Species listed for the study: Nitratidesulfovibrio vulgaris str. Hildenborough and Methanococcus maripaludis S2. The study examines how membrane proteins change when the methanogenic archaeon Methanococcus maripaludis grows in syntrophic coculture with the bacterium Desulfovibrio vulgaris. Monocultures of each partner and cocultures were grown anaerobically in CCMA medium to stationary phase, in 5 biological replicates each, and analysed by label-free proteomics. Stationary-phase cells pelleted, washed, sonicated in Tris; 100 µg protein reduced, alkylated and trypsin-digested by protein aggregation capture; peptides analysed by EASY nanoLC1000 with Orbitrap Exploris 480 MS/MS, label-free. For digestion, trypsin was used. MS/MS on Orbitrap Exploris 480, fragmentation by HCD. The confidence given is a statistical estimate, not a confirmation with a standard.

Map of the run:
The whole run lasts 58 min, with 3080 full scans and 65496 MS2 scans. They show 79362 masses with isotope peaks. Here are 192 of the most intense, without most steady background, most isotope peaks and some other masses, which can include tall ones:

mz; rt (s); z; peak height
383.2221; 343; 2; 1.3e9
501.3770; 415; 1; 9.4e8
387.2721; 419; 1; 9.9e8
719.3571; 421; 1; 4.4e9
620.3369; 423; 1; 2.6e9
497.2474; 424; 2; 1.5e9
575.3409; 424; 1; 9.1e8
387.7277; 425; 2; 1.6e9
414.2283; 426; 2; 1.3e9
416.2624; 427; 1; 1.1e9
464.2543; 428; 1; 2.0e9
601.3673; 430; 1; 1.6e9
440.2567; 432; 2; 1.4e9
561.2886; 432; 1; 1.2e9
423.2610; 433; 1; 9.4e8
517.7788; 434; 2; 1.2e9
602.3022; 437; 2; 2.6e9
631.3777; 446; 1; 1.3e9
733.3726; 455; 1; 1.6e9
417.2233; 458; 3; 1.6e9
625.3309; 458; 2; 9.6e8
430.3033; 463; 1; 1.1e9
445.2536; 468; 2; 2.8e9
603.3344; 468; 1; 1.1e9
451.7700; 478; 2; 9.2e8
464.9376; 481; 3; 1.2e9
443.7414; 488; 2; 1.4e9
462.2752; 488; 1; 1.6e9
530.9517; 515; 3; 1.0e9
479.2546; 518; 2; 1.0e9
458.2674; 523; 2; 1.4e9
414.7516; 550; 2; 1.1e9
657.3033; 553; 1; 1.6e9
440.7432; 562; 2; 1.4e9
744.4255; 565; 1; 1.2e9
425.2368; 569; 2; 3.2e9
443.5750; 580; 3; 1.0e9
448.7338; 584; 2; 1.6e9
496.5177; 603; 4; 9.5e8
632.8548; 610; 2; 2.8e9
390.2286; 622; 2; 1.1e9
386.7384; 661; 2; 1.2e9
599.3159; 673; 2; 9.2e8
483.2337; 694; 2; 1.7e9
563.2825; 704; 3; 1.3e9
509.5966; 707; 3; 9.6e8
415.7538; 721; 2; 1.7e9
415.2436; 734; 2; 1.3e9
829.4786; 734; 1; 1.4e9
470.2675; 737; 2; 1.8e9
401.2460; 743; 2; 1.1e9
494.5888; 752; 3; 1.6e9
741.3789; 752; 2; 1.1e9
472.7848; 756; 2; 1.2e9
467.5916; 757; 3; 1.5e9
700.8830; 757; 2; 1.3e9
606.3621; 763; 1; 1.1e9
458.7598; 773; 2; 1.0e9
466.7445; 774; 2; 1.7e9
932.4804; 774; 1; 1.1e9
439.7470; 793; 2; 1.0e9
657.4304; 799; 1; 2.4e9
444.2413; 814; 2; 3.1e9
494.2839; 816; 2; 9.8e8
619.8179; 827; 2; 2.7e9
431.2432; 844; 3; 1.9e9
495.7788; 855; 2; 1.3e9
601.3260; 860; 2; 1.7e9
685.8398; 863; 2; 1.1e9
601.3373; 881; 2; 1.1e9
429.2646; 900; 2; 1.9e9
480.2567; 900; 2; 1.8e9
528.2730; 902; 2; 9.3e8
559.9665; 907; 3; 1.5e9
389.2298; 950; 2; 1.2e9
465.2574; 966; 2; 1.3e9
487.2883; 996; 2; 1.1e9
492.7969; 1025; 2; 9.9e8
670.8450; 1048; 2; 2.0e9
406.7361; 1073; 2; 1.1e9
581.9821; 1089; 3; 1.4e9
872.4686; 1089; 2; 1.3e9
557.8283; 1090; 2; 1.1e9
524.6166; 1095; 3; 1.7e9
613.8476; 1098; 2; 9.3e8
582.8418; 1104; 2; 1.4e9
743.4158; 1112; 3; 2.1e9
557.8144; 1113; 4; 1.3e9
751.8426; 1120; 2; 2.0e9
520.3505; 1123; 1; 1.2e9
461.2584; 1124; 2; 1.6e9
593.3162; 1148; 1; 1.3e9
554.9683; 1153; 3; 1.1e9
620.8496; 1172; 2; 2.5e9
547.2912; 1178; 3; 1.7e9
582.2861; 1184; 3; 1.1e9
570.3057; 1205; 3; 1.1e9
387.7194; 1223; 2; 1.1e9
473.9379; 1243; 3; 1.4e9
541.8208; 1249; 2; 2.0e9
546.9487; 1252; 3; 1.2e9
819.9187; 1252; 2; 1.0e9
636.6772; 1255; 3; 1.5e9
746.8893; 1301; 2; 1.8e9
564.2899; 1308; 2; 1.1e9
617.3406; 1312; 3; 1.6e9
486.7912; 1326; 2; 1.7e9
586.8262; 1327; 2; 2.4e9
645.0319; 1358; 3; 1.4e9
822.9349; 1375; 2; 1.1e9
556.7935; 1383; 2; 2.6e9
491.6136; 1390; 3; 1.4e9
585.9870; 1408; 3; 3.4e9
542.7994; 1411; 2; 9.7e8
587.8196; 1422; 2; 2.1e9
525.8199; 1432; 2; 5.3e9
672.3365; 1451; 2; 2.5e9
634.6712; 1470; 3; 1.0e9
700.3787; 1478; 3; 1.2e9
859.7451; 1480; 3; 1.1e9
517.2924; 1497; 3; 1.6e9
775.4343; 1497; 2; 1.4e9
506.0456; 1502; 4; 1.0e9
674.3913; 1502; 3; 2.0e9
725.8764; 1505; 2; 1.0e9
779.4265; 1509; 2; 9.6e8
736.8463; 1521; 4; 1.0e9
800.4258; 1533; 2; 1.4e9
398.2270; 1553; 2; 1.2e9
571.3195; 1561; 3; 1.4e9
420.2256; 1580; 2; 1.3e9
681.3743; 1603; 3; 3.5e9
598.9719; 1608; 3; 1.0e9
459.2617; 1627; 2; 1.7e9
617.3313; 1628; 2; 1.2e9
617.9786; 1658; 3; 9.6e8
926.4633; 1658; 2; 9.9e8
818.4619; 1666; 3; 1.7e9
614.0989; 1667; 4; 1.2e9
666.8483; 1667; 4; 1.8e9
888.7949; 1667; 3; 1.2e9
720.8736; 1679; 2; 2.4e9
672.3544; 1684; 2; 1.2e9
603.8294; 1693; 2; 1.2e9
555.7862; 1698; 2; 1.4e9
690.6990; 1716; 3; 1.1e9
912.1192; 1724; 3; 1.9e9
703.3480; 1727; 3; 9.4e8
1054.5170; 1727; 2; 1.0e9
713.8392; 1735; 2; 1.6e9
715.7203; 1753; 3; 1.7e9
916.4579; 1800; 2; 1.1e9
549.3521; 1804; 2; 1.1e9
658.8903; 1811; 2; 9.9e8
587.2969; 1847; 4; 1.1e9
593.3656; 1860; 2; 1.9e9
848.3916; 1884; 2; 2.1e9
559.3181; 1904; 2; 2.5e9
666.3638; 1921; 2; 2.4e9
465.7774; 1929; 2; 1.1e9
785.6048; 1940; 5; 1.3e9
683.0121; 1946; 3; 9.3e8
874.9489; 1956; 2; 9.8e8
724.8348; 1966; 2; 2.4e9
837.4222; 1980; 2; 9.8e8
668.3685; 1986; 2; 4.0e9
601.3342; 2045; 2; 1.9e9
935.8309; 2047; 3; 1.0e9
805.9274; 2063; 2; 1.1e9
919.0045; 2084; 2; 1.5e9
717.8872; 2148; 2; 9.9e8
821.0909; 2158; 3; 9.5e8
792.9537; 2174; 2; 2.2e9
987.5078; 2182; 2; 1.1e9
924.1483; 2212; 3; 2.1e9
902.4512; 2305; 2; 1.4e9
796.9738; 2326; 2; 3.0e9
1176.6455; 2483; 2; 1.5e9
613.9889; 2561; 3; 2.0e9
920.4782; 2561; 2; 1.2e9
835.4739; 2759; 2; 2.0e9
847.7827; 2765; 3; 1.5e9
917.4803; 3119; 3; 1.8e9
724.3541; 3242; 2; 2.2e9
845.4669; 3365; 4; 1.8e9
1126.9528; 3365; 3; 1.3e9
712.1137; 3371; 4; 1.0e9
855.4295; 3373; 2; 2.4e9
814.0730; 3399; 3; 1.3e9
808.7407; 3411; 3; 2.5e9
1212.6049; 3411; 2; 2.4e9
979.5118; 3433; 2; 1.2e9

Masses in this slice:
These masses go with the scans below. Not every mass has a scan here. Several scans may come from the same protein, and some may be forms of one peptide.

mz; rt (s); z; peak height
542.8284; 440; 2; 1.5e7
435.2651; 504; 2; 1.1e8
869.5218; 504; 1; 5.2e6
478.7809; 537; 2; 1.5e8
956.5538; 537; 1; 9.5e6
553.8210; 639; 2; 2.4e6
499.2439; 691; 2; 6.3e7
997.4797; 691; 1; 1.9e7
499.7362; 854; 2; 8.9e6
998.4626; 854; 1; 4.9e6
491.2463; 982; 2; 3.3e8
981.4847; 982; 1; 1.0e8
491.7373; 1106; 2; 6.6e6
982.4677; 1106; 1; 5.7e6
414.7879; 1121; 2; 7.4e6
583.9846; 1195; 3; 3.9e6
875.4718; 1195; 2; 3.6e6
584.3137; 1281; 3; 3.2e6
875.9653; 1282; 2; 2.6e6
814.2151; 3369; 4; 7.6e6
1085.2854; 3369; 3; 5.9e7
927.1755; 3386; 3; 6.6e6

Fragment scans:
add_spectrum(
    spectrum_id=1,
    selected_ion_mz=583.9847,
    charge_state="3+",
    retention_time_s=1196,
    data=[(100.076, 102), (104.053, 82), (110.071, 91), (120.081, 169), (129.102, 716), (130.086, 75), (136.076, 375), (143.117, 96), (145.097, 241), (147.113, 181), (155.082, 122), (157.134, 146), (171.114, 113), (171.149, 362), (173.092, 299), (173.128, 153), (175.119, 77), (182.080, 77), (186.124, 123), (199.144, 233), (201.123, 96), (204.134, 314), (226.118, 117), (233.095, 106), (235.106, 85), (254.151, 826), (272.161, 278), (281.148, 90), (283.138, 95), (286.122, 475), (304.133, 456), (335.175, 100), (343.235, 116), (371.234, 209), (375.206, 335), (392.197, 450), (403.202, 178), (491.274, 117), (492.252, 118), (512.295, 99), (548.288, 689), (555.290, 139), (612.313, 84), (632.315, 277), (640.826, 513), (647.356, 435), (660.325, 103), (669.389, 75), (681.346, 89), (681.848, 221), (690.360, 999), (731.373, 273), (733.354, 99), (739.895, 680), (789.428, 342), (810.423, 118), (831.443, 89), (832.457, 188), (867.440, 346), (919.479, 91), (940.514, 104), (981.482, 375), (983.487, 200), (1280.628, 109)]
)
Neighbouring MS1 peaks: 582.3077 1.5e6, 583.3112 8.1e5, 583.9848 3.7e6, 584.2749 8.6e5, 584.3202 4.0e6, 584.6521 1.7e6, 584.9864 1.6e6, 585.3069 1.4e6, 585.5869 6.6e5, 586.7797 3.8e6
Putative IDs: {"ATVVVGNKNGYVGVGMGK": "99%"}
Interpreted peaks:
- y14²⁺, 690.36
- b3-H2O, 254.15
- y1-H2O, 129.10
- y6, 548.29
- y15²⁺, 739.90
- y13²⁺, 640.83
- y4, 392.20
- y7, 647.36
- y10, 981.48
- imm(Y), 136.08
- int. VV-CO, 171.15
- y9, 867.44
- y16²⁺, 789.43
- y2, 204.13
- b2, 173.09
- b3, 272.16
- y13-NH3²⁺, 632.32
- y15-NH3²⁺, 731.37
- a2, 145.10
- int. VV, 199.14
- y14-NH3²⁺, 681.85
- b4, 371.23
- y1, 147.11
- int. TV-CO, 173.13
- y11²⁺, 555.29
- y2-H2O, 186.12
- b2-H2O, 155.08
- y8, 810.42
- a4, 343.24
- y13, 1280.63
- b10, 940.51
- y3, 335.18
- int. TV, 201.12
- y17-NH3²⁺, 831.44
- y12²⁺, 612.31
- imm(M), 104.05
- y1-NH3, 130.09

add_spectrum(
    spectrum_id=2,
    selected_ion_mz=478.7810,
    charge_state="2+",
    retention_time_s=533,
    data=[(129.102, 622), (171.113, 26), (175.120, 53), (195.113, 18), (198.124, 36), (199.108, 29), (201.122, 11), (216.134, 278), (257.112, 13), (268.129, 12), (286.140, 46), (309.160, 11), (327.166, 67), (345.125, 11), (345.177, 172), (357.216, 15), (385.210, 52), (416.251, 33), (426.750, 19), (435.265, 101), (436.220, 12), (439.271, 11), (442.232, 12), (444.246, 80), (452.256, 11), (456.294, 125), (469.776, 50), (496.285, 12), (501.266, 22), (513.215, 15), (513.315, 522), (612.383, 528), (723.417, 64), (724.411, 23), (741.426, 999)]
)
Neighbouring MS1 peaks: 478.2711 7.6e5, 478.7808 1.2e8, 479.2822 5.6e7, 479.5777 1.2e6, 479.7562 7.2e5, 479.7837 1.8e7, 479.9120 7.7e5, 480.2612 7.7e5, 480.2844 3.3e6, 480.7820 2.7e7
Putative IDs: {"SKEVGPAIR": "99%"}
Interpreted peaks:
- y7, 741.43
- y6, 612.38
- y5, 513.32
- b2, 216.13
- b3, 345.18
- y4, 456.29
- y8²⁺, 435.27
- b4, 444.25
- b3-H2O, 327.17
- y7-H2O, 723.42
- y1, 175.12
- precursor-H2O²⁺, 469.78
- int. EVG, 286.14
- b2-H2O, 198.12
- a4, 416.25
- b2-NH3, 199.11
- b5, 501.27
- y8-NH3²⁺, 426.75
- int. KEV, 357.22
- int. EVG-H2O, 268.13
- y5-NH3, 496.29
- y4-NH3, 439.27

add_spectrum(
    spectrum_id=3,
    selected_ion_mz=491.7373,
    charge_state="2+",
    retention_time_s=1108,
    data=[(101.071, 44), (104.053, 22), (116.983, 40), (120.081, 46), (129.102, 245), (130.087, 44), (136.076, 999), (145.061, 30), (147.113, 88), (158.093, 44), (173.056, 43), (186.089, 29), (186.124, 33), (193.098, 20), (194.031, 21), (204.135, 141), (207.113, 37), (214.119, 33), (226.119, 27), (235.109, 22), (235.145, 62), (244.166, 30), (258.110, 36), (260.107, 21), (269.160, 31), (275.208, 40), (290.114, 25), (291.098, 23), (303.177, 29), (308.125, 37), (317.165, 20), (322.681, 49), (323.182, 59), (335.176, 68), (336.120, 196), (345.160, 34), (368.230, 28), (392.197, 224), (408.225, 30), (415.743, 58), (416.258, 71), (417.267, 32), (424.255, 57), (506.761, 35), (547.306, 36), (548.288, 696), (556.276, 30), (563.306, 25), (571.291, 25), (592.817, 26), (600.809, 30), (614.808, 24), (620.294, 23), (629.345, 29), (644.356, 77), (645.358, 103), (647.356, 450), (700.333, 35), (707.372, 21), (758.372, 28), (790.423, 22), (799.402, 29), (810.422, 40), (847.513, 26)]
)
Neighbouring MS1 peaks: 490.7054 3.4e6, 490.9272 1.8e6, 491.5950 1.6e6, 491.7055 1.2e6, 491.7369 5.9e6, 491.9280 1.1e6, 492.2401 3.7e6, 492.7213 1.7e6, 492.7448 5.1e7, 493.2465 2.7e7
Against scan 1, the neutral mass is about 767.47 Da lighter. Shared peaks include that scan's y1, y2, y3, y4, y6, y7 and y8.
Putative IDs: {"N[Deamidated]GYVGVGMGK": "98%"}
Interpreted peaks:
- imm(Y), 136.08
- y6, 548.29
- y7, 647.36
- y1-H2O, 129.10
- y4, 392.20
- b3, 336.12
- y2, 204.14
- y1, 147.11
- y3, 335.18
- y1-NH3, 130.09
- b2, 173.06
- y8, 810.42
- a3, 308.13
- int. GVGM, 345.16
- int. GVG, 214.12
- y2-H2O, 186.12
- a2, 145.06
- imm(M), 104.05
- y3-H2O, 317.17

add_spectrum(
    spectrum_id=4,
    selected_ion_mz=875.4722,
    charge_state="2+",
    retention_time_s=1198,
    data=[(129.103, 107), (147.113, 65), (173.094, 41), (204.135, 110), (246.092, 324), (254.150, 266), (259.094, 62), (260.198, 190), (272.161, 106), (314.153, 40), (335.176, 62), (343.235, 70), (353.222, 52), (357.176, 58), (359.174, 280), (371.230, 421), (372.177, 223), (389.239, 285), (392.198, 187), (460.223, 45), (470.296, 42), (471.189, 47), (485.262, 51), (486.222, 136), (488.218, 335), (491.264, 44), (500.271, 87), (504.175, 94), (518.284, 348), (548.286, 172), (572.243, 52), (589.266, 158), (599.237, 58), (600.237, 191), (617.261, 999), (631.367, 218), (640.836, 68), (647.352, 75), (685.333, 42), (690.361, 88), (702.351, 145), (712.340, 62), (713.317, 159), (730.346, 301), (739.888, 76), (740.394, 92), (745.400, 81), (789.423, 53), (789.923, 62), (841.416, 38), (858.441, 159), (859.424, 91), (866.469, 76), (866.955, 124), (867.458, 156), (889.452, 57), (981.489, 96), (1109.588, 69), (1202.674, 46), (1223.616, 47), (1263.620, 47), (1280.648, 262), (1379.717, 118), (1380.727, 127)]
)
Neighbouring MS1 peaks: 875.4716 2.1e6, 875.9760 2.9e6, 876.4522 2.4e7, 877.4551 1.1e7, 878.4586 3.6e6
Same neutral mass as scan 1, in a different charge state and at about the same time. The peaks in common include scan 1's y6, y7, y10, y13, y13²⁺, y14²⁺, y15²⁺ and y16²⁺.
Putative IDs: {"ATVVVGNKNGYVGVGMGK": "99%"}
Interpreted peaks:
- b4, 371.23
- int. GMG, 246.09
- b3-H2O, 254.15
- y13, 1280.65
- y4, 392.20
- y6, 548.29
- precursor-NH3²⁺ M+1, 867.46
- y14 M+1, 1380.73
- precursor-NH3²⁺, 866.96
- y14, 1379.72
- y2, 204.14
- y1-H2O, 129.10
- b3, 272.16
- y10, 981.49
- y15²⁺ M+1, 740.39
- y14²⁺, 690.36
- y15²⁺, 739.89
- precursor-H2O²⁺, 866.47
- y7, 647.35
- a4, 343.24
- y11, 1109.59
- y13²⁺, 640.84
- y1, 147.11
- y3, 335.18
- y16²⁺ M+1, 789.92
- y16²⁺, 789.42
- b4-H2O, 353.22
- y12, 1223.62
- y13-NH3, 1263.62
- b12, 1202.67
- y5, 491.26
- b5, 470.30
- b2, 173.09

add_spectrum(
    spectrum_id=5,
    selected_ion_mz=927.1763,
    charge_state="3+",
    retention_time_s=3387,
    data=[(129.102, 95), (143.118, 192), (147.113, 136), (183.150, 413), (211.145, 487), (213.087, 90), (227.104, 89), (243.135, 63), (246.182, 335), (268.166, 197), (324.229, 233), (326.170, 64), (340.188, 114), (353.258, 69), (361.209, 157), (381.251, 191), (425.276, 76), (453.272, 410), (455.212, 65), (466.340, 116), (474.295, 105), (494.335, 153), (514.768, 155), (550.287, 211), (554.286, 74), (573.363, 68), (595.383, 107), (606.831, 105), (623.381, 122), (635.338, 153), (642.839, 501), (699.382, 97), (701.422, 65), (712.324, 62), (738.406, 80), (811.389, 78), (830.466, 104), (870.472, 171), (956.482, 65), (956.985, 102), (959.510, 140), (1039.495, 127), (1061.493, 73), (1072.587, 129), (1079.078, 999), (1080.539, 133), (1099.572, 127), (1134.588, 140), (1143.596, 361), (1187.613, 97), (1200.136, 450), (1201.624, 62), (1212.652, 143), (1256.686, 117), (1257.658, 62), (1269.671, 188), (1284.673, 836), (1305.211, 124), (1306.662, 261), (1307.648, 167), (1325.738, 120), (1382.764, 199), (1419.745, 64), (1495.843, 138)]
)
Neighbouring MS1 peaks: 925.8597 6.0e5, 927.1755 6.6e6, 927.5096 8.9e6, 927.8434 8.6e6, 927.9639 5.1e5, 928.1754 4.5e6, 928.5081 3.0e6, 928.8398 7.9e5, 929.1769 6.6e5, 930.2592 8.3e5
Putative IDs: {"GLPLLEPEIVDALLPDLEEQVLDVK and a sodium ion in place of a proton (+21.982 Da), position not fixed by the fragments": "85%"}
Interpreted peaks:
- y19²⁺, 1079.08
- y11, 1284.67
- y11²⁺, 642.84
- int. LP, 211.15
- y21²⁺, 1200.14
- int. LP-CO, 183.15
- int. PLLE, 453.27
- y20²⁺, 1143.60
- y2, 246.18
- int. LPL, 324.23
- b13, 1382.76
- b3, 268.17
- a2, 143.12
- b4, 381.25
- b12, 1269.67
- y23³⁺, 870.47
- y3, 361.21
- b5, 494.34
- y20-H2O²⁺, 1134.59
- y8, 959.51
- b14, 1495.84
- y1, 147.11
- y9, 1072.59
- y23²⁺, 1305.21
- b6, 623.38
- y22²⁺, 1256.69
- a5, 466.34
- int. LEP, 340.19
- a6, 595.38
- y4, 474.30
- y7, 830.47
- y12²⁺, 699.38
- y10, 1187.61
- y1-H2O, 129.10
- int. PD, 213.09
- int. EP, 227.10
- a4, 353.26
- y5, 573.36
- y6, 701.42
- int. PDLE, 455.21
- int. LPD, 326.17
- int. LE, 243.14

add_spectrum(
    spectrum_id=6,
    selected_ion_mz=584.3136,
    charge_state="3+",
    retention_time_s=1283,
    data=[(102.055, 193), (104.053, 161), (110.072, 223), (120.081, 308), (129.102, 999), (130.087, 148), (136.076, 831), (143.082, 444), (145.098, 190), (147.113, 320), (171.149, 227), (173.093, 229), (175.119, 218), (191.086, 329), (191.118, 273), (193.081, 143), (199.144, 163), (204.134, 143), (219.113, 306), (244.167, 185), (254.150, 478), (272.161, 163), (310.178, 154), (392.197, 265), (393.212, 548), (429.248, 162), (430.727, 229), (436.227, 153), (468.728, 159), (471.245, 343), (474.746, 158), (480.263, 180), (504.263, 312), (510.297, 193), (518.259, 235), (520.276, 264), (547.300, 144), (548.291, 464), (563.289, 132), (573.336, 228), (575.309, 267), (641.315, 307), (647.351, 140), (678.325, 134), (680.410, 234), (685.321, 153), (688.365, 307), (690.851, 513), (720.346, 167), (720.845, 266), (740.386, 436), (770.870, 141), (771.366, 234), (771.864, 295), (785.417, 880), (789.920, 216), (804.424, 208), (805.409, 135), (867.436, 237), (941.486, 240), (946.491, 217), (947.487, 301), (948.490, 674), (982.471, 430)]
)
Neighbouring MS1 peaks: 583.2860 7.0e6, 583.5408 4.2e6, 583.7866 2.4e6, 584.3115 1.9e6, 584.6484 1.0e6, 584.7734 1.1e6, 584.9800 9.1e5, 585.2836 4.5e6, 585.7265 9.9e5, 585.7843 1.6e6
Against scan 1, the neutral mass is about 0.99 Da heavier. Shared peaks include that scan's b2, b3, y1, y2, y4, y6, y7 and y9. Shifted by that mass, divided by the ion's charge: that scan's y10 to 982.47, y13²⁺ to 641.32, y14²⁺ to 690.85, y15²⁺ to 740.39, y16²⁺ to 789.92.
Putative IDs: {"ATVVVGNKN[Deamidated]GYVGVGMGK": "98%"}
Interpreted peaks:
- y1-H2O, 129.10
- imm(Y), 136.08
- y14²⁺, 690.85
- b3-H2O, 254.15
- y6, 548.29
- y15²⁺, 740.39
- y10, 982.47
- y1, 147.11
- y13²⁺, 641.32
- y4, 392.20
- y9, 867.44
- b2, 173.09
- y16²⁺, 789.92
- a2, 145.10
- a3, 244.17
- b3, 272.16
- imm(M), 104.05
- y1-NH3, 130.09
- y2, 204.13
- y7, 647.35

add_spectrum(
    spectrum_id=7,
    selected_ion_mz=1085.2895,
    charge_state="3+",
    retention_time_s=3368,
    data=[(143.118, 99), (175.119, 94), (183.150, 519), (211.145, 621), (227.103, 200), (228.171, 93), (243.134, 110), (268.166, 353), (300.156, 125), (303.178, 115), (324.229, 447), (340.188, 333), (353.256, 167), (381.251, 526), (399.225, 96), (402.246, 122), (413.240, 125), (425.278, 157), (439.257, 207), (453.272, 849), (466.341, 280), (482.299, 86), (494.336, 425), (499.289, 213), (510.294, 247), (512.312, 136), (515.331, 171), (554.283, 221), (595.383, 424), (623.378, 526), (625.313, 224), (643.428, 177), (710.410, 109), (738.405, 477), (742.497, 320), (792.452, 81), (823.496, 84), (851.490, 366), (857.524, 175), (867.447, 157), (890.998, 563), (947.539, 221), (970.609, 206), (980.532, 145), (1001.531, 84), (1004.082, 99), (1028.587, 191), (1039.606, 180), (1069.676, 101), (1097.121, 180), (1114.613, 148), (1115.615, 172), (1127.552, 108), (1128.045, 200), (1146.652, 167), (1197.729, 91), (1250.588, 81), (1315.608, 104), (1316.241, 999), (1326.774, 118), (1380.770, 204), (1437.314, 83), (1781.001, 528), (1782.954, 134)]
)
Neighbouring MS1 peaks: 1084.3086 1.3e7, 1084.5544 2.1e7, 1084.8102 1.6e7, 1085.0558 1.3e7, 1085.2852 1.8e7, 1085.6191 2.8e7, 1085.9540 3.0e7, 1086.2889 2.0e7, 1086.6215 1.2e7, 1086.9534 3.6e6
Relative to scan 5, the neutral mass is about 474.34 Da heavier. Recurring here: scan 5's b3, b4, b5 and b6. Moved by the same mass, divided by the ion's charge: that scan's y19²⁺ to 1316.24 (y23²⁺ here), y20²⁺ to 1380.77 (y24²⁺ here), y21²⁺ to 1437.31 (y25²⁺ here), y23³⁺ to 1028.59 (y27³⁺ here).
Putative IDs: {"GLPLLEPEIVDALLPDLEEQVLDVKLVQR": "99%"}
Interpreted peaks:
- y23²⁺, 1316.24
- int. PLLE, 453.27
- int. LP, 211.15
- y15²⁺, 891.00
- y15, 1781.00
- b4, 381.25
- b6, 623.38
- int. LP-CO, 183.15
- int. LPL, 324.23
- b5, 494.34
- a6, 595.38
- b3, 268.17
- int. LEP, 340.19
- y6, 742.50
- a5, 466.34
- int. PEIVD, 554.28
- y16²⁺, 947.54
- int. PEIV, 439.26
- y8, 970.61
- y24²⁺, 1380.77
- int. EP, 227.10
- y27³⁺, 1028.59
- y19²⁺, 1097.12
- y18²⁺, 1039.61
- y5, 643.43
- y7, 857.52
- y4, 515.33
- y20²⁺, 1146.65
- a4, 353.26
- int. DALL, 413.24
- int. DAL, 300.16
- y3, 402.25
- y11, 1326.77
- y2, 303.18
- int. LE, 243.13
- y9, 1069.68
- y17²⁺, 1004.08
- a2, 143.12
- int. IVDA, 399.23
- y1, 175.12
- int. VK, 228.17
- y10, 1197.73
- y25²⁺, 1437.31

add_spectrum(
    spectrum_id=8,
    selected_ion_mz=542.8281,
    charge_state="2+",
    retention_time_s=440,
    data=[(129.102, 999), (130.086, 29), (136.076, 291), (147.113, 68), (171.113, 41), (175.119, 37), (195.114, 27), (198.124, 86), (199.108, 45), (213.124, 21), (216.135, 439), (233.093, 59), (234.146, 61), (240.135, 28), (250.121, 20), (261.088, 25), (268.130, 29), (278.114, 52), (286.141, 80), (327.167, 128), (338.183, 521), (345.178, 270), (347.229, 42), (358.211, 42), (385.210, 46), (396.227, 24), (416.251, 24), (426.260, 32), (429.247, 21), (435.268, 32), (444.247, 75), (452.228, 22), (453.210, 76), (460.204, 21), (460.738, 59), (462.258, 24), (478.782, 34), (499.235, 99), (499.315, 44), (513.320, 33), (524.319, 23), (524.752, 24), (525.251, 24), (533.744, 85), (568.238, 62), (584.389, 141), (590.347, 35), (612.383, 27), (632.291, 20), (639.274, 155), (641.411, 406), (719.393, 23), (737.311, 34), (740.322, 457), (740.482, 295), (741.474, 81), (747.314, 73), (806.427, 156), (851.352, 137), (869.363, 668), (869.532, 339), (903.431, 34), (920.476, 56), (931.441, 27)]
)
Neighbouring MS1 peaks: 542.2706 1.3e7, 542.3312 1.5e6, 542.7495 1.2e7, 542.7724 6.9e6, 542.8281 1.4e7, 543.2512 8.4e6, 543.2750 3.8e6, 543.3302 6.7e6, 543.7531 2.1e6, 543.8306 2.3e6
Against scan 2, this peptide measures about 128.09 Da heavier. The peaks in common include scan 2's b2, b3 and b4. Moved by the same mass, divided by the ion's charge: that scan's y4 to 584.39 (y5 here), y5 to 641.41 (y6 here), y6 to 740.48 (y7 here), y7 to 869.53 (y8 here), y8²⁺ to 499.32 (y9²⁺ here).
Putative IDs: {"SKEVGPAIRK": "99%"}
Interpreted peaks:
- y1-H2O, 129.10
- b2, 216.14
- y6, 641.41
- y8, 869.53
- y7, 740.48
- b3, 345.18
- y5, 584.39
- b3-H2O, 327.17
- b2-H2O, 198.12
- int. EVG, 286.14
- b4, 444.25
- y1, 147.11
- b2-NH3, 199.11
- y9²⁺, 499.32
- y8²⁺, 435.27
- y8-H2O²⁺, 426.26
- int. EVG-H2O, 268.13
- y1-NH3, 130.09
- a4, 416.25
Probable second peptide in the scan: SKETADDYR (2+), giving y1 175.12, y2 338.18, y3 453.21, y4 568.24, b6 632.29, y5 639.27, y6 740.32, b7 747.31, y7 869.36

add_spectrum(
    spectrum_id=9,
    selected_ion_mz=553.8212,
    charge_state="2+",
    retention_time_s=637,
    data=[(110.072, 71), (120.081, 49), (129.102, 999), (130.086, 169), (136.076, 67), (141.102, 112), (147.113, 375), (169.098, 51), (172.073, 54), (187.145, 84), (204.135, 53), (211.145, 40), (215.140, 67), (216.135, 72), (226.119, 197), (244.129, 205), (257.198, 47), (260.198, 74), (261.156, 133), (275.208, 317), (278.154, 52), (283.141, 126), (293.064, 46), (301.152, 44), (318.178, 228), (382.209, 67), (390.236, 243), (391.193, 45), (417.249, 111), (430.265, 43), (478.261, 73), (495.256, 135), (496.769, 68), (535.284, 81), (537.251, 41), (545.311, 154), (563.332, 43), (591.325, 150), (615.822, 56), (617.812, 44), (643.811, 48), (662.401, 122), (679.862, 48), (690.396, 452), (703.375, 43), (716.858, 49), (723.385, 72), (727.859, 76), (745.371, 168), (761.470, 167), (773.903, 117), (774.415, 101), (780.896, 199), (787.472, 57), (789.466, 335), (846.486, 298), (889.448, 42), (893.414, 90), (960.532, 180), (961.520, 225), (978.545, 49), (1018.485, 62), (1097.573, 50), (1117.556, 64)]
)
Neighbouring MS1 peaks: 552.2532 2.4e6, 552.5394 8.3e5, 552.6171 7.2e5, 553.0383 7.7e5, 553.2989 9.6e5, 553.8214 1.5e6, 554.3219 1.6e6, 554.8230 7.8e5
Putative IDs: {"YRATVVVGNK": "99%"}
Interpreted peaks:
- y1-H2O, 129.10
- b6, 690.40
- y1, 147.11
- b7, 789.47
- b8, 846.49
- y3, 318.18
- y2-NH3, 244.13
- b9, 960.53
- y1-NH3, 130.09
- a7, 761.47
- precursor-NH3²⁺, 545.31
- b5, 591.33
- y2, 261.16
- a6, 662.40
- y4, 417.25
- imm(Y), 136.08
- y8, 787.47
- y3-NH3, 301.15
- a5, 563.33

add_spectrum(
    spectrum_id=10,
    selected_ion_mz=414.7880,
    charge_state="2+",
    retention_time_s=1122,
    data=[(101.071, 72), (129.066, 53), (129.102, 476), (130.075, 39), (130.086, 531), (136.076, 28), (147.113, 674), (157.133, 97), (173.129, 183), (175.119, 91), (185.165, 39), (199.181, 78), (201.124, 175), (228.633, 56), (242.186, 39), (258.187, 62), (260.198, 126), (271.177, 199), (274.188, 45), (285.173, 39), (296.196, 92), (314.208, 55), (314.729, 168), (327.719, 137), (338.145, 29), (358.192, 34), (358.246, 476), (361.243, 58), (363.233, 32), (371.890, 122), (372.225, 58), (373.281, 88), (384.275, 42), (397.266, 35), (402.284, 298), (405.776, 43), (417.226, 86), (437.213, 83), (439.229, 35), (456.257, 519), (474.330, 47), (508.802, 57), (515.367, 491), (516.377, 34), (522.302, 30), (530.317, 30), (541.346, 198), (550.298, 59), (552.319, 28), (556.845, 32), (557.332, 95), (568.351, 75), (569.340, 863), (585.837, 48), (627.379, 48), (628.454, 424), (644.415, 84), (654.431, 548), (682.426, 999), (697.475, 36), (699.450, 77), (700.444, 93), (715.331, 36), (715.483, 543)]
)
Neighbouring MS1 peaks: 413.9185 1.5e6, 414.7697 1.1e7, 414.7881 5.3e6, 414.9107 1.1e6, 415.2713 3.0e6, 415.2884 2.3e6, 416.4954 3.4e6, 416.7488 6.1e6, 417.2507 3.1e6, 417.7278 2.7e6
Putative IDs: {"LSLIKVR": "95%"}
Interpreted peaks:
- y6, 715.48
- y4, 515.37
- y6²⁺, 358.25
- y5, 628.45
- y3, 402.28
- a2, 173.13
- b2, 201.12
- y5²⁺, 314.73
- b3-H2O, 296.20
- y1, 175.12
- y4²⁺, 258.19
- b3, 314.21
- y2, 274.19
- y3-H2O, 384.28
- y6-H2O, 697.48
Probable second peptide in the scan: AIRDLLK (2+), giving y1 147.11, y2 260.20, y3 373.28, b4 456.26, b5 569.34, b6 682.43

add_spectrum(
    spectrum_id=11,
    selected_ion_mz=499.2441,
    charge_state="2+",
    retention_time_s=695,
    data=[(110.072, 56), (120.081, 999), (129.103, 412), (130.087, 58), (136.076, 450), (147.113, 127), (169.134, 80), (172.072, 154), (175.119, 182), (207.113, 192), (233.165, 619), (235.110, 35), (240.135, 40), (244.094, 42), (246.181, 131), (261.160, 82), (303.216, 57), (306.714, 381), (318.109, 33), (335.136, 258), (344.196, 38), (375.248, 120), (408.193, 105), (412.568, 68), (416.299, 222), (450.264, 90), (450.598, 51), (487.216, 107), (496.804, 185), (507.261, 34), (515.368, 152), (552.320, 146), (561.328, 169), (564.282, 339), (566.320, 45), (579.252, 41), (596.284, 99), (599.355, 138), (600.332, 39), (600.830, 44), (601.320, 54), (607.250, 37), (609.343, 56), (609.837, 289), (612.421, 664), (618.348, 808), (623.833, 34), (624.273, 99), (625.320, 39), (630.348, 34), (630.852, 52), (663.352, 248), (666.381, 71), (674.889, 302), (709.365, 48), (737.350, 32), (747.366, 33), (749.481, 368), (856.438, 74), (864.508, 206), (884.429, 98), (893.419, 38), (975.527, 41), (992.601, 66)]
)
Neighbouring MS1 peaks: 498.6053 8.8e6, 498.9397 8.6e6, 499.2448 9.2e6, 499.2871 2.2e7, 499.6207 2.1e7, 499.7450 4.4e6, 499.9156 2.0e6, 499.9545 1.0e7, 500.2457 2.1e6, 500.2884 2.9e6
Putative IDs: {"NGYVGVGM[Oxidation]GK": "99%"}
Interpreted peaks:
- imm(Y), 136.08
- y1-H2O, 129.10
- y6, 564.28
- b3, 335.14
- y7, 663.35
- b2, 172.07
- y7-CH4SO, 599.36
- y1, 147.11
- y4, 408.19
- y1-NH3, 130.09
- y4-CH4SO, 344.20
- y5, 507.26
- b3-NH3, 318.11
Probable second peptide in the scan: FLNEKDHPVLKR (3+), giving y1 175.12, b2 261.16, y2 303.22, y3 416.30, y4 515.37, y5 612.42, b6 747.37, y6 749.48, y7 864.51, b7 884.43, y8 992.60

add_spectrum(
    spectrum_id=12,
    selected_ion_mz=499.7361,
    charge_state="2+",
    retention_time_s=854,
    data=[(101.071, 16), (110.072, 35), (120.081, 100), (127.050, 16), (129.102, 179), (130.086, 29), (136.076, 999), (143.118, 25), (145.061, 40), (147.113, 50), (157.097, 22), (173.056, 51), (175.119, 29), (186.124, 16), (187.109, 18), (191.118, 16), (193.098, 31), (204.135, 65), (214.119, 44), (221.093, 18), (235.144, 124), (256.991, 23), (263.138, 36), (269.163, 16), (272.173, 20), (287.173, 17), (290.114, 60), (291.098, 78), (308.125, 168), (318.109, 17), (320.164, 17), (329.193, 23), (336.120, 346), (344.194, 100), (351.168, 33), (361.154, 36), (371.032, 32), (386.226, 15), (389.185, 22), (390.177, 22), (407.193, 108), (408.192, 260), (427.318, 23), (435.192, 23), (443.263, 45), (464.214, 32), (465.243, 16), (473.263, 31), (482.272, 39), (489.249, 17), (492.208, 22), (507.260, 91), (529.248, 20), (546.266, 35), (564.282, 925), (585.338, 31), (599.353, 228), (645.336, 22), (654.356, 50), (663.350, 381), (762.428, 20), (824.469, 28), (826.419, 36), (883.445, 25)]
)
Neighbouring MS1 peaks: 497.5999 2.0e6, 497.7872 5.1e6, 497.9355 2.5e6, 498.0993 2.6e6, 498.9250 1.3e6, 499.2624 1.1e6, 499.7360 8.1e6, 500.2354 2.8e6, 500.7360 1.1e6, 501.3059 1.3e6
Compared with scan 11, the neutral mass is about 0.98 Da heavier. Recurring here: scan 11's y1, y4, y5, y6 and y7. Shifted by that mass: scan 11's b2 to 173.06, b3 to 336.12.
Putative IDs: {"N[Deamidated]GYVGVGM[Oxidation]GK": "99%"}
Interpreted peaks:
- imm(Y), 136.08
- y6, 564.28
- y7, 663.35
- b3, 336.12
- y4, 408.19
- y7-CH4SO, 599.35
- y1-H2O, 129.10
- a3, 308.13
- int. YV-CO, 235.14
- a4, 407.19
- y4-CH4SO, 344.19
- y5, 507.26
- y2, 204.14
- b2, 173.06
- y1, 147.11
- y5-CH4SO, 443.26
- int. GVG, 214.12
- a2, 145.06
- y8, 826.42
- int. GVGM[Oxidation], 361.15
- int. YV, 263.14
- y3, 351.17
- a5, 464.21
- int. GY-CO, 193.10
- y1-NH3, 130.09
- b4, 435.19
- b5, 492.21
- int. VG, 157.10
- int. GY, 221.09
- y2-NH3, 187.11
- y3-CH4SO, 287.17
- b3-H2O, 318.11
- y2-H2O, 186.12

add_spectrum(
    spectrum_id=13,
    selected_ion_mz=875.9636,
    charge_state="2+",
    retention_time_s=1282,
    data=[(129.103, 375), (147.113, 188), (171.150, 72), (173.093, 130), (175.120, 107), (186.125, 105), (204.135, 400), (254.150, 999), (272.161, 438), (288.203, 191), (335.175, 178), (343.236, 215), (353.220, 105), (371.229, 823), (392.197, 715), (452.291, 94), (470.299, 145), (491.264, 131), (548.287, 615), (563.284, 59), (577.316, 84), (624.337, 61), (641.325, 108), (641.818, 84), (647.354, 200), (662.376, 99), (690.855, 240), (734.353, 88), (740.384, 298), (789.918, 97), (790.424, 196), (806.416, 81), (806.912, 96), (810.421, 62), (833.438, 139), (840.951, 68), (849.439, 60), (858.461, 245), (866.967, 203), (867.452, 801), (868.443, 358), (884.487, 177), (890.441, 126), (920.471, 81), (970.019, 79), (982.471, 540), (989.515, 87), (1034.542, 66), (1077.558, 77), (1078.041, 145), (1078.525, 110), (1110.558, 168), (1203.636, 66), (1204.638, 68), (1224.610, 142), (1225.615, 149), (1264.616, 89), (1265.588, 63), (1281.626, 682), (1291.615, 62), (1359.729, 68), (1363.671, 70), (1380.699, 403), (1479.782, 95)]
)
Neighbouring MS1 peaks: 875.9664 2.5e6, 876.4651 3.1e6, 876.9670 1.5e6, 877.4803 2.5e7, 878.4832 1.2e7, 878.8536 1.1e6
The same neutral mass as scan 6, in a different charge state and at about the same time. Recurring here: scan 6's y6, y7, y9, y10, y13²⁺, y14²⁺, y15²⁺ and y16²⁺.
Putative IDs: {"ATVVVGNKN[Deamidated]GYVGVGMGK": "99%"}
Interpreted peaks:
- b3-H2O, 254.15
- b4, 371.23
- y9, 867.45
- y4, 392.20
- y13, 1281.63
- y6, 548.29
- y10, 982.47
- b3, 272.16
- y14, 1380.70
- y2, 204.14
- y1-H2O, 129.10
- y15²⁺, 740.38
- y14²⁺, 690.86
- a4, 343.24
- precursor-H2O²⁺, 866.97
- y7, 647.35
- y1, 147.11
- y3, 335.18
- b9, 884.49
- y11, 1110.56
- y12 M+1, 1225.62
- b5, 470.30
- y12, 1224.61
- y5, 491.26
- b2, 173.09
- y13²⁺, 641.33
- y2-H2O, 186.13
- b4-H2O, 353.22
- y16²⁺, 789.92
- y15, 1479.78
- b5-H2O, 452.29
- y13-NH3, 1264.62
- y14-NH3, 1363.67
- b14, 1359.73
- b12 M+1, 1204.64
- b12, 1203.64
- y8, 810.42
- b7-NH3, 624.34

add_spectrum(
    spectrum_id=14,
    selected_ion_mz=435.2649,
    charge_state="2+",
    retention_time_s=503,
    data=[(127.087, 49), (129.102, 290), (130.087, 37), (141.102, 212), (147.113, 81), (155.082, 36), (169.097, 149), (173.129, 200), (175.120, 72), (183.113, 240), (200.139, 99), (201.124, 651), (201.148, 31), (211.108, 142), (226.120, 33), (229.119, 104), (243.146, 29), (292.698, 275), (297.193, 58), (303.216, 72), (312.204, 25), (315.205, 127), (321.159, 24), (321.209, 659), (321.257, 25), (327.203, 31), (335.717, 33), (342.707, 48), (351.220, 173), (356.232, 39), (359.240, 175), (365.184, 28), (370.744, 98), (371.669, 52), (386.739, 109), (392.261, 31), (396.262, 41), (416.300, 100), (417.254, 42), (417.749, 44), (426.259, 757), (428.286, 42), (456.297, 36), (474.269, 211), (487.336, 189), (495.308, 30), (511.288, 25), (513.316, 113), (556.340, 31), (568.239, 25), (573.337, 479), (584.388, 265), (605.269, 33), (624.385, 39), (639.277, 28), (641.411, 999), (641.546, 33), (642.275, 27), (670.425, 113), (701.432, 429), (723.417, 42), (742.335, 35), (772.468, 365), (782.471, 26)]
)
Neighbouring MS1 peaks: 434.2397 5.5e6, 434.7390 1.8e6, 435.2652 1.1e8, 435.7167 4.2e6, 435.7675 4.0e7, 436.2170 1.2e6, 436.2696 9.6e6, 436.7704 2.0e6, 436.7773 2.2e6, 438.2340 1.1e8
Compared with scan 8, the neutral mass is about 215.13 Da lighter. Recurring here: that scan's y1, y5 and y6. Shifted by that mass: that scan's b4 to 229.12 (b2 here).
Putative IDs: {"EVGPAIRK": "99%"}
Interpreted peaks:
- y6, 641.41
- precursor-H2O²⁺, 426.26
- y6²⁺, 321.21
- a2, 201.12
- y1-H2O, 129.10
- y5²⁺, 292.70
- y5, 584.39
- int. PA-CO, 141.10
- y4, 487.34
- int. PA, 169.10
- b2-H2O, 211.11
- b2, 229.12
- y3, 416.30
- y7²⁺, 370.74
- y1, 147.11
- y2, 303.22
- int. GP-CO, 127.09
- b7, 723.42
- y6-NH3, 624.39
- y1-NH3, 130.09
- int. GP, 155.08
- int. GPA, 226.12
- b4-H2O, 365.18

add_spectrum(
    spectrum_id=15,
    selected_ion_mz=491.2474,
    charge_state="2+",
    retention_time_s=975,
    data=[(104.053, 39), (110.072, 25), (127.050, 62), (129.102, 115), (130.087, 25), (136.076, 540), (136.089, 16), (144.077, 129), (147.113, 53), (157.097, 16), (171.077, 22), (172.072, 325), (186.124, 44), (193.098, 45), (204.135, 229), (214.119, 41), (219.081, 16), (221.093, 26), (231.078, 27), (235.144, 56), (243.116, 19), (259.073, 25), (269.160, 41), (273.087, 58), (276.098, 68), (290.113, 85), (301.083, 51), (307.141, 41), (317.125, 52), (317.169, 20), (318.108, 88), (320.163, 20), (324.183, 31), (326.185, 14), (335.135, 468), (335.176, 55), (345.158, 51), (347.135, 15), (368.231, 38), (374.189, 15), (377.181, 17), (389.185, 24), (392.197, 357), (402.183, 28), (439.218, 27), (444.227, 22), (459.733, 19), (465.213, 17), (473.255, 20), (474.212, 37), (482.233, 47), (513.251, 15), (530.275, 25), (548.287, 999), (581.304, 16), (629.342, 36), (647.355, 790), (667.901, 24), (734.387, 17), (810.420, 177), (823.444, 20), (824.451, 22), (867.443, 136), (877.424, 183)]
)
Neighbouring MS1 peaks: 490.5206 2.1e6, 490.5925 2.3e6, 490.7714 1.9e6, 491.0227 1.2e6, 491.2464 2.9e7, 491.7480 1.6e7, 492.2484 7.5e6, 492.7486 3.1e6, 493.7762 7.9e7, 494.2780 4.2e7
Relative to scan 3, the neutral mass is about 0.98 Da lighter. Shared peaks include scan 3's y1, y2, y3, y4, y6, y7 and y8. Moved by the same mass: that scan's b2 to 172.07, b3 to 335.14.
Putative IDs: {"NGYVGVGMGK": "99%"}
Interpreted peaks:
- y6, 548.29
- y7, 647.36
- imm(Y), 136.08
- b3, 335.14
- y4, 392.20
- b2, 172.07
- y2, 204.14
- y8, 810.42
- y9, 867.44
- a2, 144.08
- y1-H2O, 129.10
- b3-NH3, 318.11
- y3, 335.18
- y1, 147.11
- b3-H2O, 317.13
- int. GVGM, 345.16
- int. GY-CO, 193.10
- y2-H2O, 186.12
- int. GVG, 214.12
- a3, 307.14
- imm(M), 104.05
- y7²⁺, 324.18
- int. GY, 221.09
- y1-NH3, 130.09
- int. GYV, 320.16
- int. GYVG, 377.18
- int. VG, 157.10
- y4-H2O, 374.19

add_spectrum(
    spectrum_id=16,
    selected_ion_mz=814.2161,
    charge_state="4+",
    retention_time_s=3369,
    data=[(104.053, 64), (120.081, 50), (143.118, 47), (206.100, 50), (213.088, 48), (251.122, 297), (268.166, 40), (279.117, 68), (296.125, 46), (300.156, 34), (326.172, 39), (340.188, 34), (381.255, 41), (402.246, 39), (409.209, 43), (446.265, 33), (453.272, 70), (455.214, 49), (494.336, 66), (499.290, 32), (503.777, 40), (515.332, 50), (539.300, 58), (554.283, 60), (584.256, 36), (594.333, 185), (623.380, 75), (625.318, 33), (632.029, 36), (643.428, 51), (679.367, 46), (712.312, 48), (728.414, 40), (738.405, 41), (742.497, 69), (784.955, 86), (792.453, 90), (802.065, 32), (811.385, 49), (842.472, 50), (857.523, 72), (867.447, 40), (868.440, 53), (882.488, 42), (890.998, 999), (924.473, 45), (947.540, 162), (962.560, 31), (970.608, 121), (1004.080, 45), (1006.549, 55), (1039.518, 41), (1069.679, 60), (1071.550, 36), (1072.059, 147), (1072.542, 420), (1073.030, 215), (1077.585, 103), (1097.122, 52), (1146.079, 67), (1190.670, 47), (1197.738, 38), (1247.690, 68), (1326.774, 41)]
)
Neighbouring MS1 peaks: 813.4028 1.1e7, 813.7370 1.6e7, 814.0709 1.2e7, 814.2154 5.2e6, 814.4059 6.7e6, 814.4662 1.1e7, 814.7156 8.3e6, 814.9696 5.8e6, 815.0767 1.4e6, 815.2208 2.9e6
The same neutral mass as scan 7, in a different charge state and at about the same time. Shared peaks include scan 7's y8, y9, y10, y11, y15²⁺, y16²⁺, y17²⁺ and y19²⁺.
Putative IDs: {"GLPLLEPEIVDALLPDLEEQVLDVKLVQR": "99%"}
Interpreted peaks:
- y15²⁺, 891.00
- y15³⁺, 594.33
- y16²⁺, 947.54
- y8, 970.61
- y13²⁺, 784.96
- b6, 623.38
- y7, 857.52
- int. PLLE, 453.27
- y6, 742.50
- b12, 1247.69
- b5, 494.34
- y9, 1069.68
- int. PEIVD, 554.28
- y19²⁺, 1097.12
- y5, 643.43
- y4, 515.33
- y14²⁺, 842.47
- int. PDLE, 455.21
- int. PD, 213.09
- a2, 143.12
- int. PLLEPE, 679.37
- y17²⁺, 1004.08
- y15-NH3²⁺, 882.49
- y11, 1326.77
- b4, 381.26
- y12²⁺, 728.41
- b3, 268.17
- y3, 402.25
- int. LPD, 326.17
- y10, 1197.74
- int. PDLEE, 584.26
- y16³⁺, 632.03
- int. LEP, 340.19
- int. DAL, 300.16
- int. PEIVDA, 625.32
- b9, 962.56

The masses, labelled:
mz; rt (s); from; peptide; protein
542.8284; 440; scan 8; SKEVGPAIRK; rps5
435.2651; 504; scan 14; EVGPAIRK; rps5
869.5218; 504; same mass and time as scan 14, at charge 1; EVGPAIRK; rps5
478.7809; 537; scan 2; SKEVGPAIR; rps5
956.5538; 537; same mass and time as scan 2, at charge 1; SKEVGPAIR; rps5
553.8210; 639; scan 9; YRATVVVGNK; rps5
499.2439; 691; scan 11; NGYVGVGM[Oxidation]GK; rps5
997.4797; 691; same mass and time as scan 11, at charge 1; NGYVGVGM[Oxidation]GK; rps5
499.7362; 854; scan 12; N[Deamidated]GYVGVGM[Oxidation]GK; rps5
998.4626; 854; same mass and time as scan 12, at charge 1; N[Deamidated]GYVGVGM[Oxidation]GK; rps5
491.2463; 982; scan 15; NGYVGVGMGK; rps5
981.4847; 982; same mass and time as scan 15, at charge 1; NGYVGVGMGK; rps5
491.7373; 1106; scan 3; N[Deamidated]GYVGVGMGK; rps5
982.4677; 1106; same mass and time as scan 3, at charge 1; N[Deamidated]GYVGVGMGK; rps5
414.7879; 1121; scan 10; LSLIKVR; rps5
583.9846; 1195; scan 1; ATVVVGNKNGYVGVGMGK; rps5
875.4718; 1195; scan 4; ATVVVGNKNGYVGVGMGK; rps5
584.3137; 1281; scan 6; ATVVVGNKN[Deamidated]GYVGVGMGK; rps5
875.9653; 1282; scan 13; ATVVVGNKN[Deamidated]GYVGVGMGK; rps5
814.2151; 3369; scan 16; GLPLLEPEIVDALLPDLEEQVLDVKLVQR; rps5
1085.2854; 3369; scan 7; GLPLLEPEIVDALLPDLEEQVLDVKLVQR; rps5
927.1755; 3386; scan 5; GLPLLEPEIVDALLPDLEEQVLDVK + a sodium ion in place of a proton (+21.982 Da) (site open); rps5

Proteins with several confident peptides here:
- Scans 1, 2, 3, 4, 5, 6, 7, 8, 9, 10, 11, 12, 13, 14, 15 and 16: 9 peptides of Small ribosomal subunit protein uS5 (rps5, Q6LXD3). These scans cover residues 41-69, 79-108 and 115-121 of its 225 residues.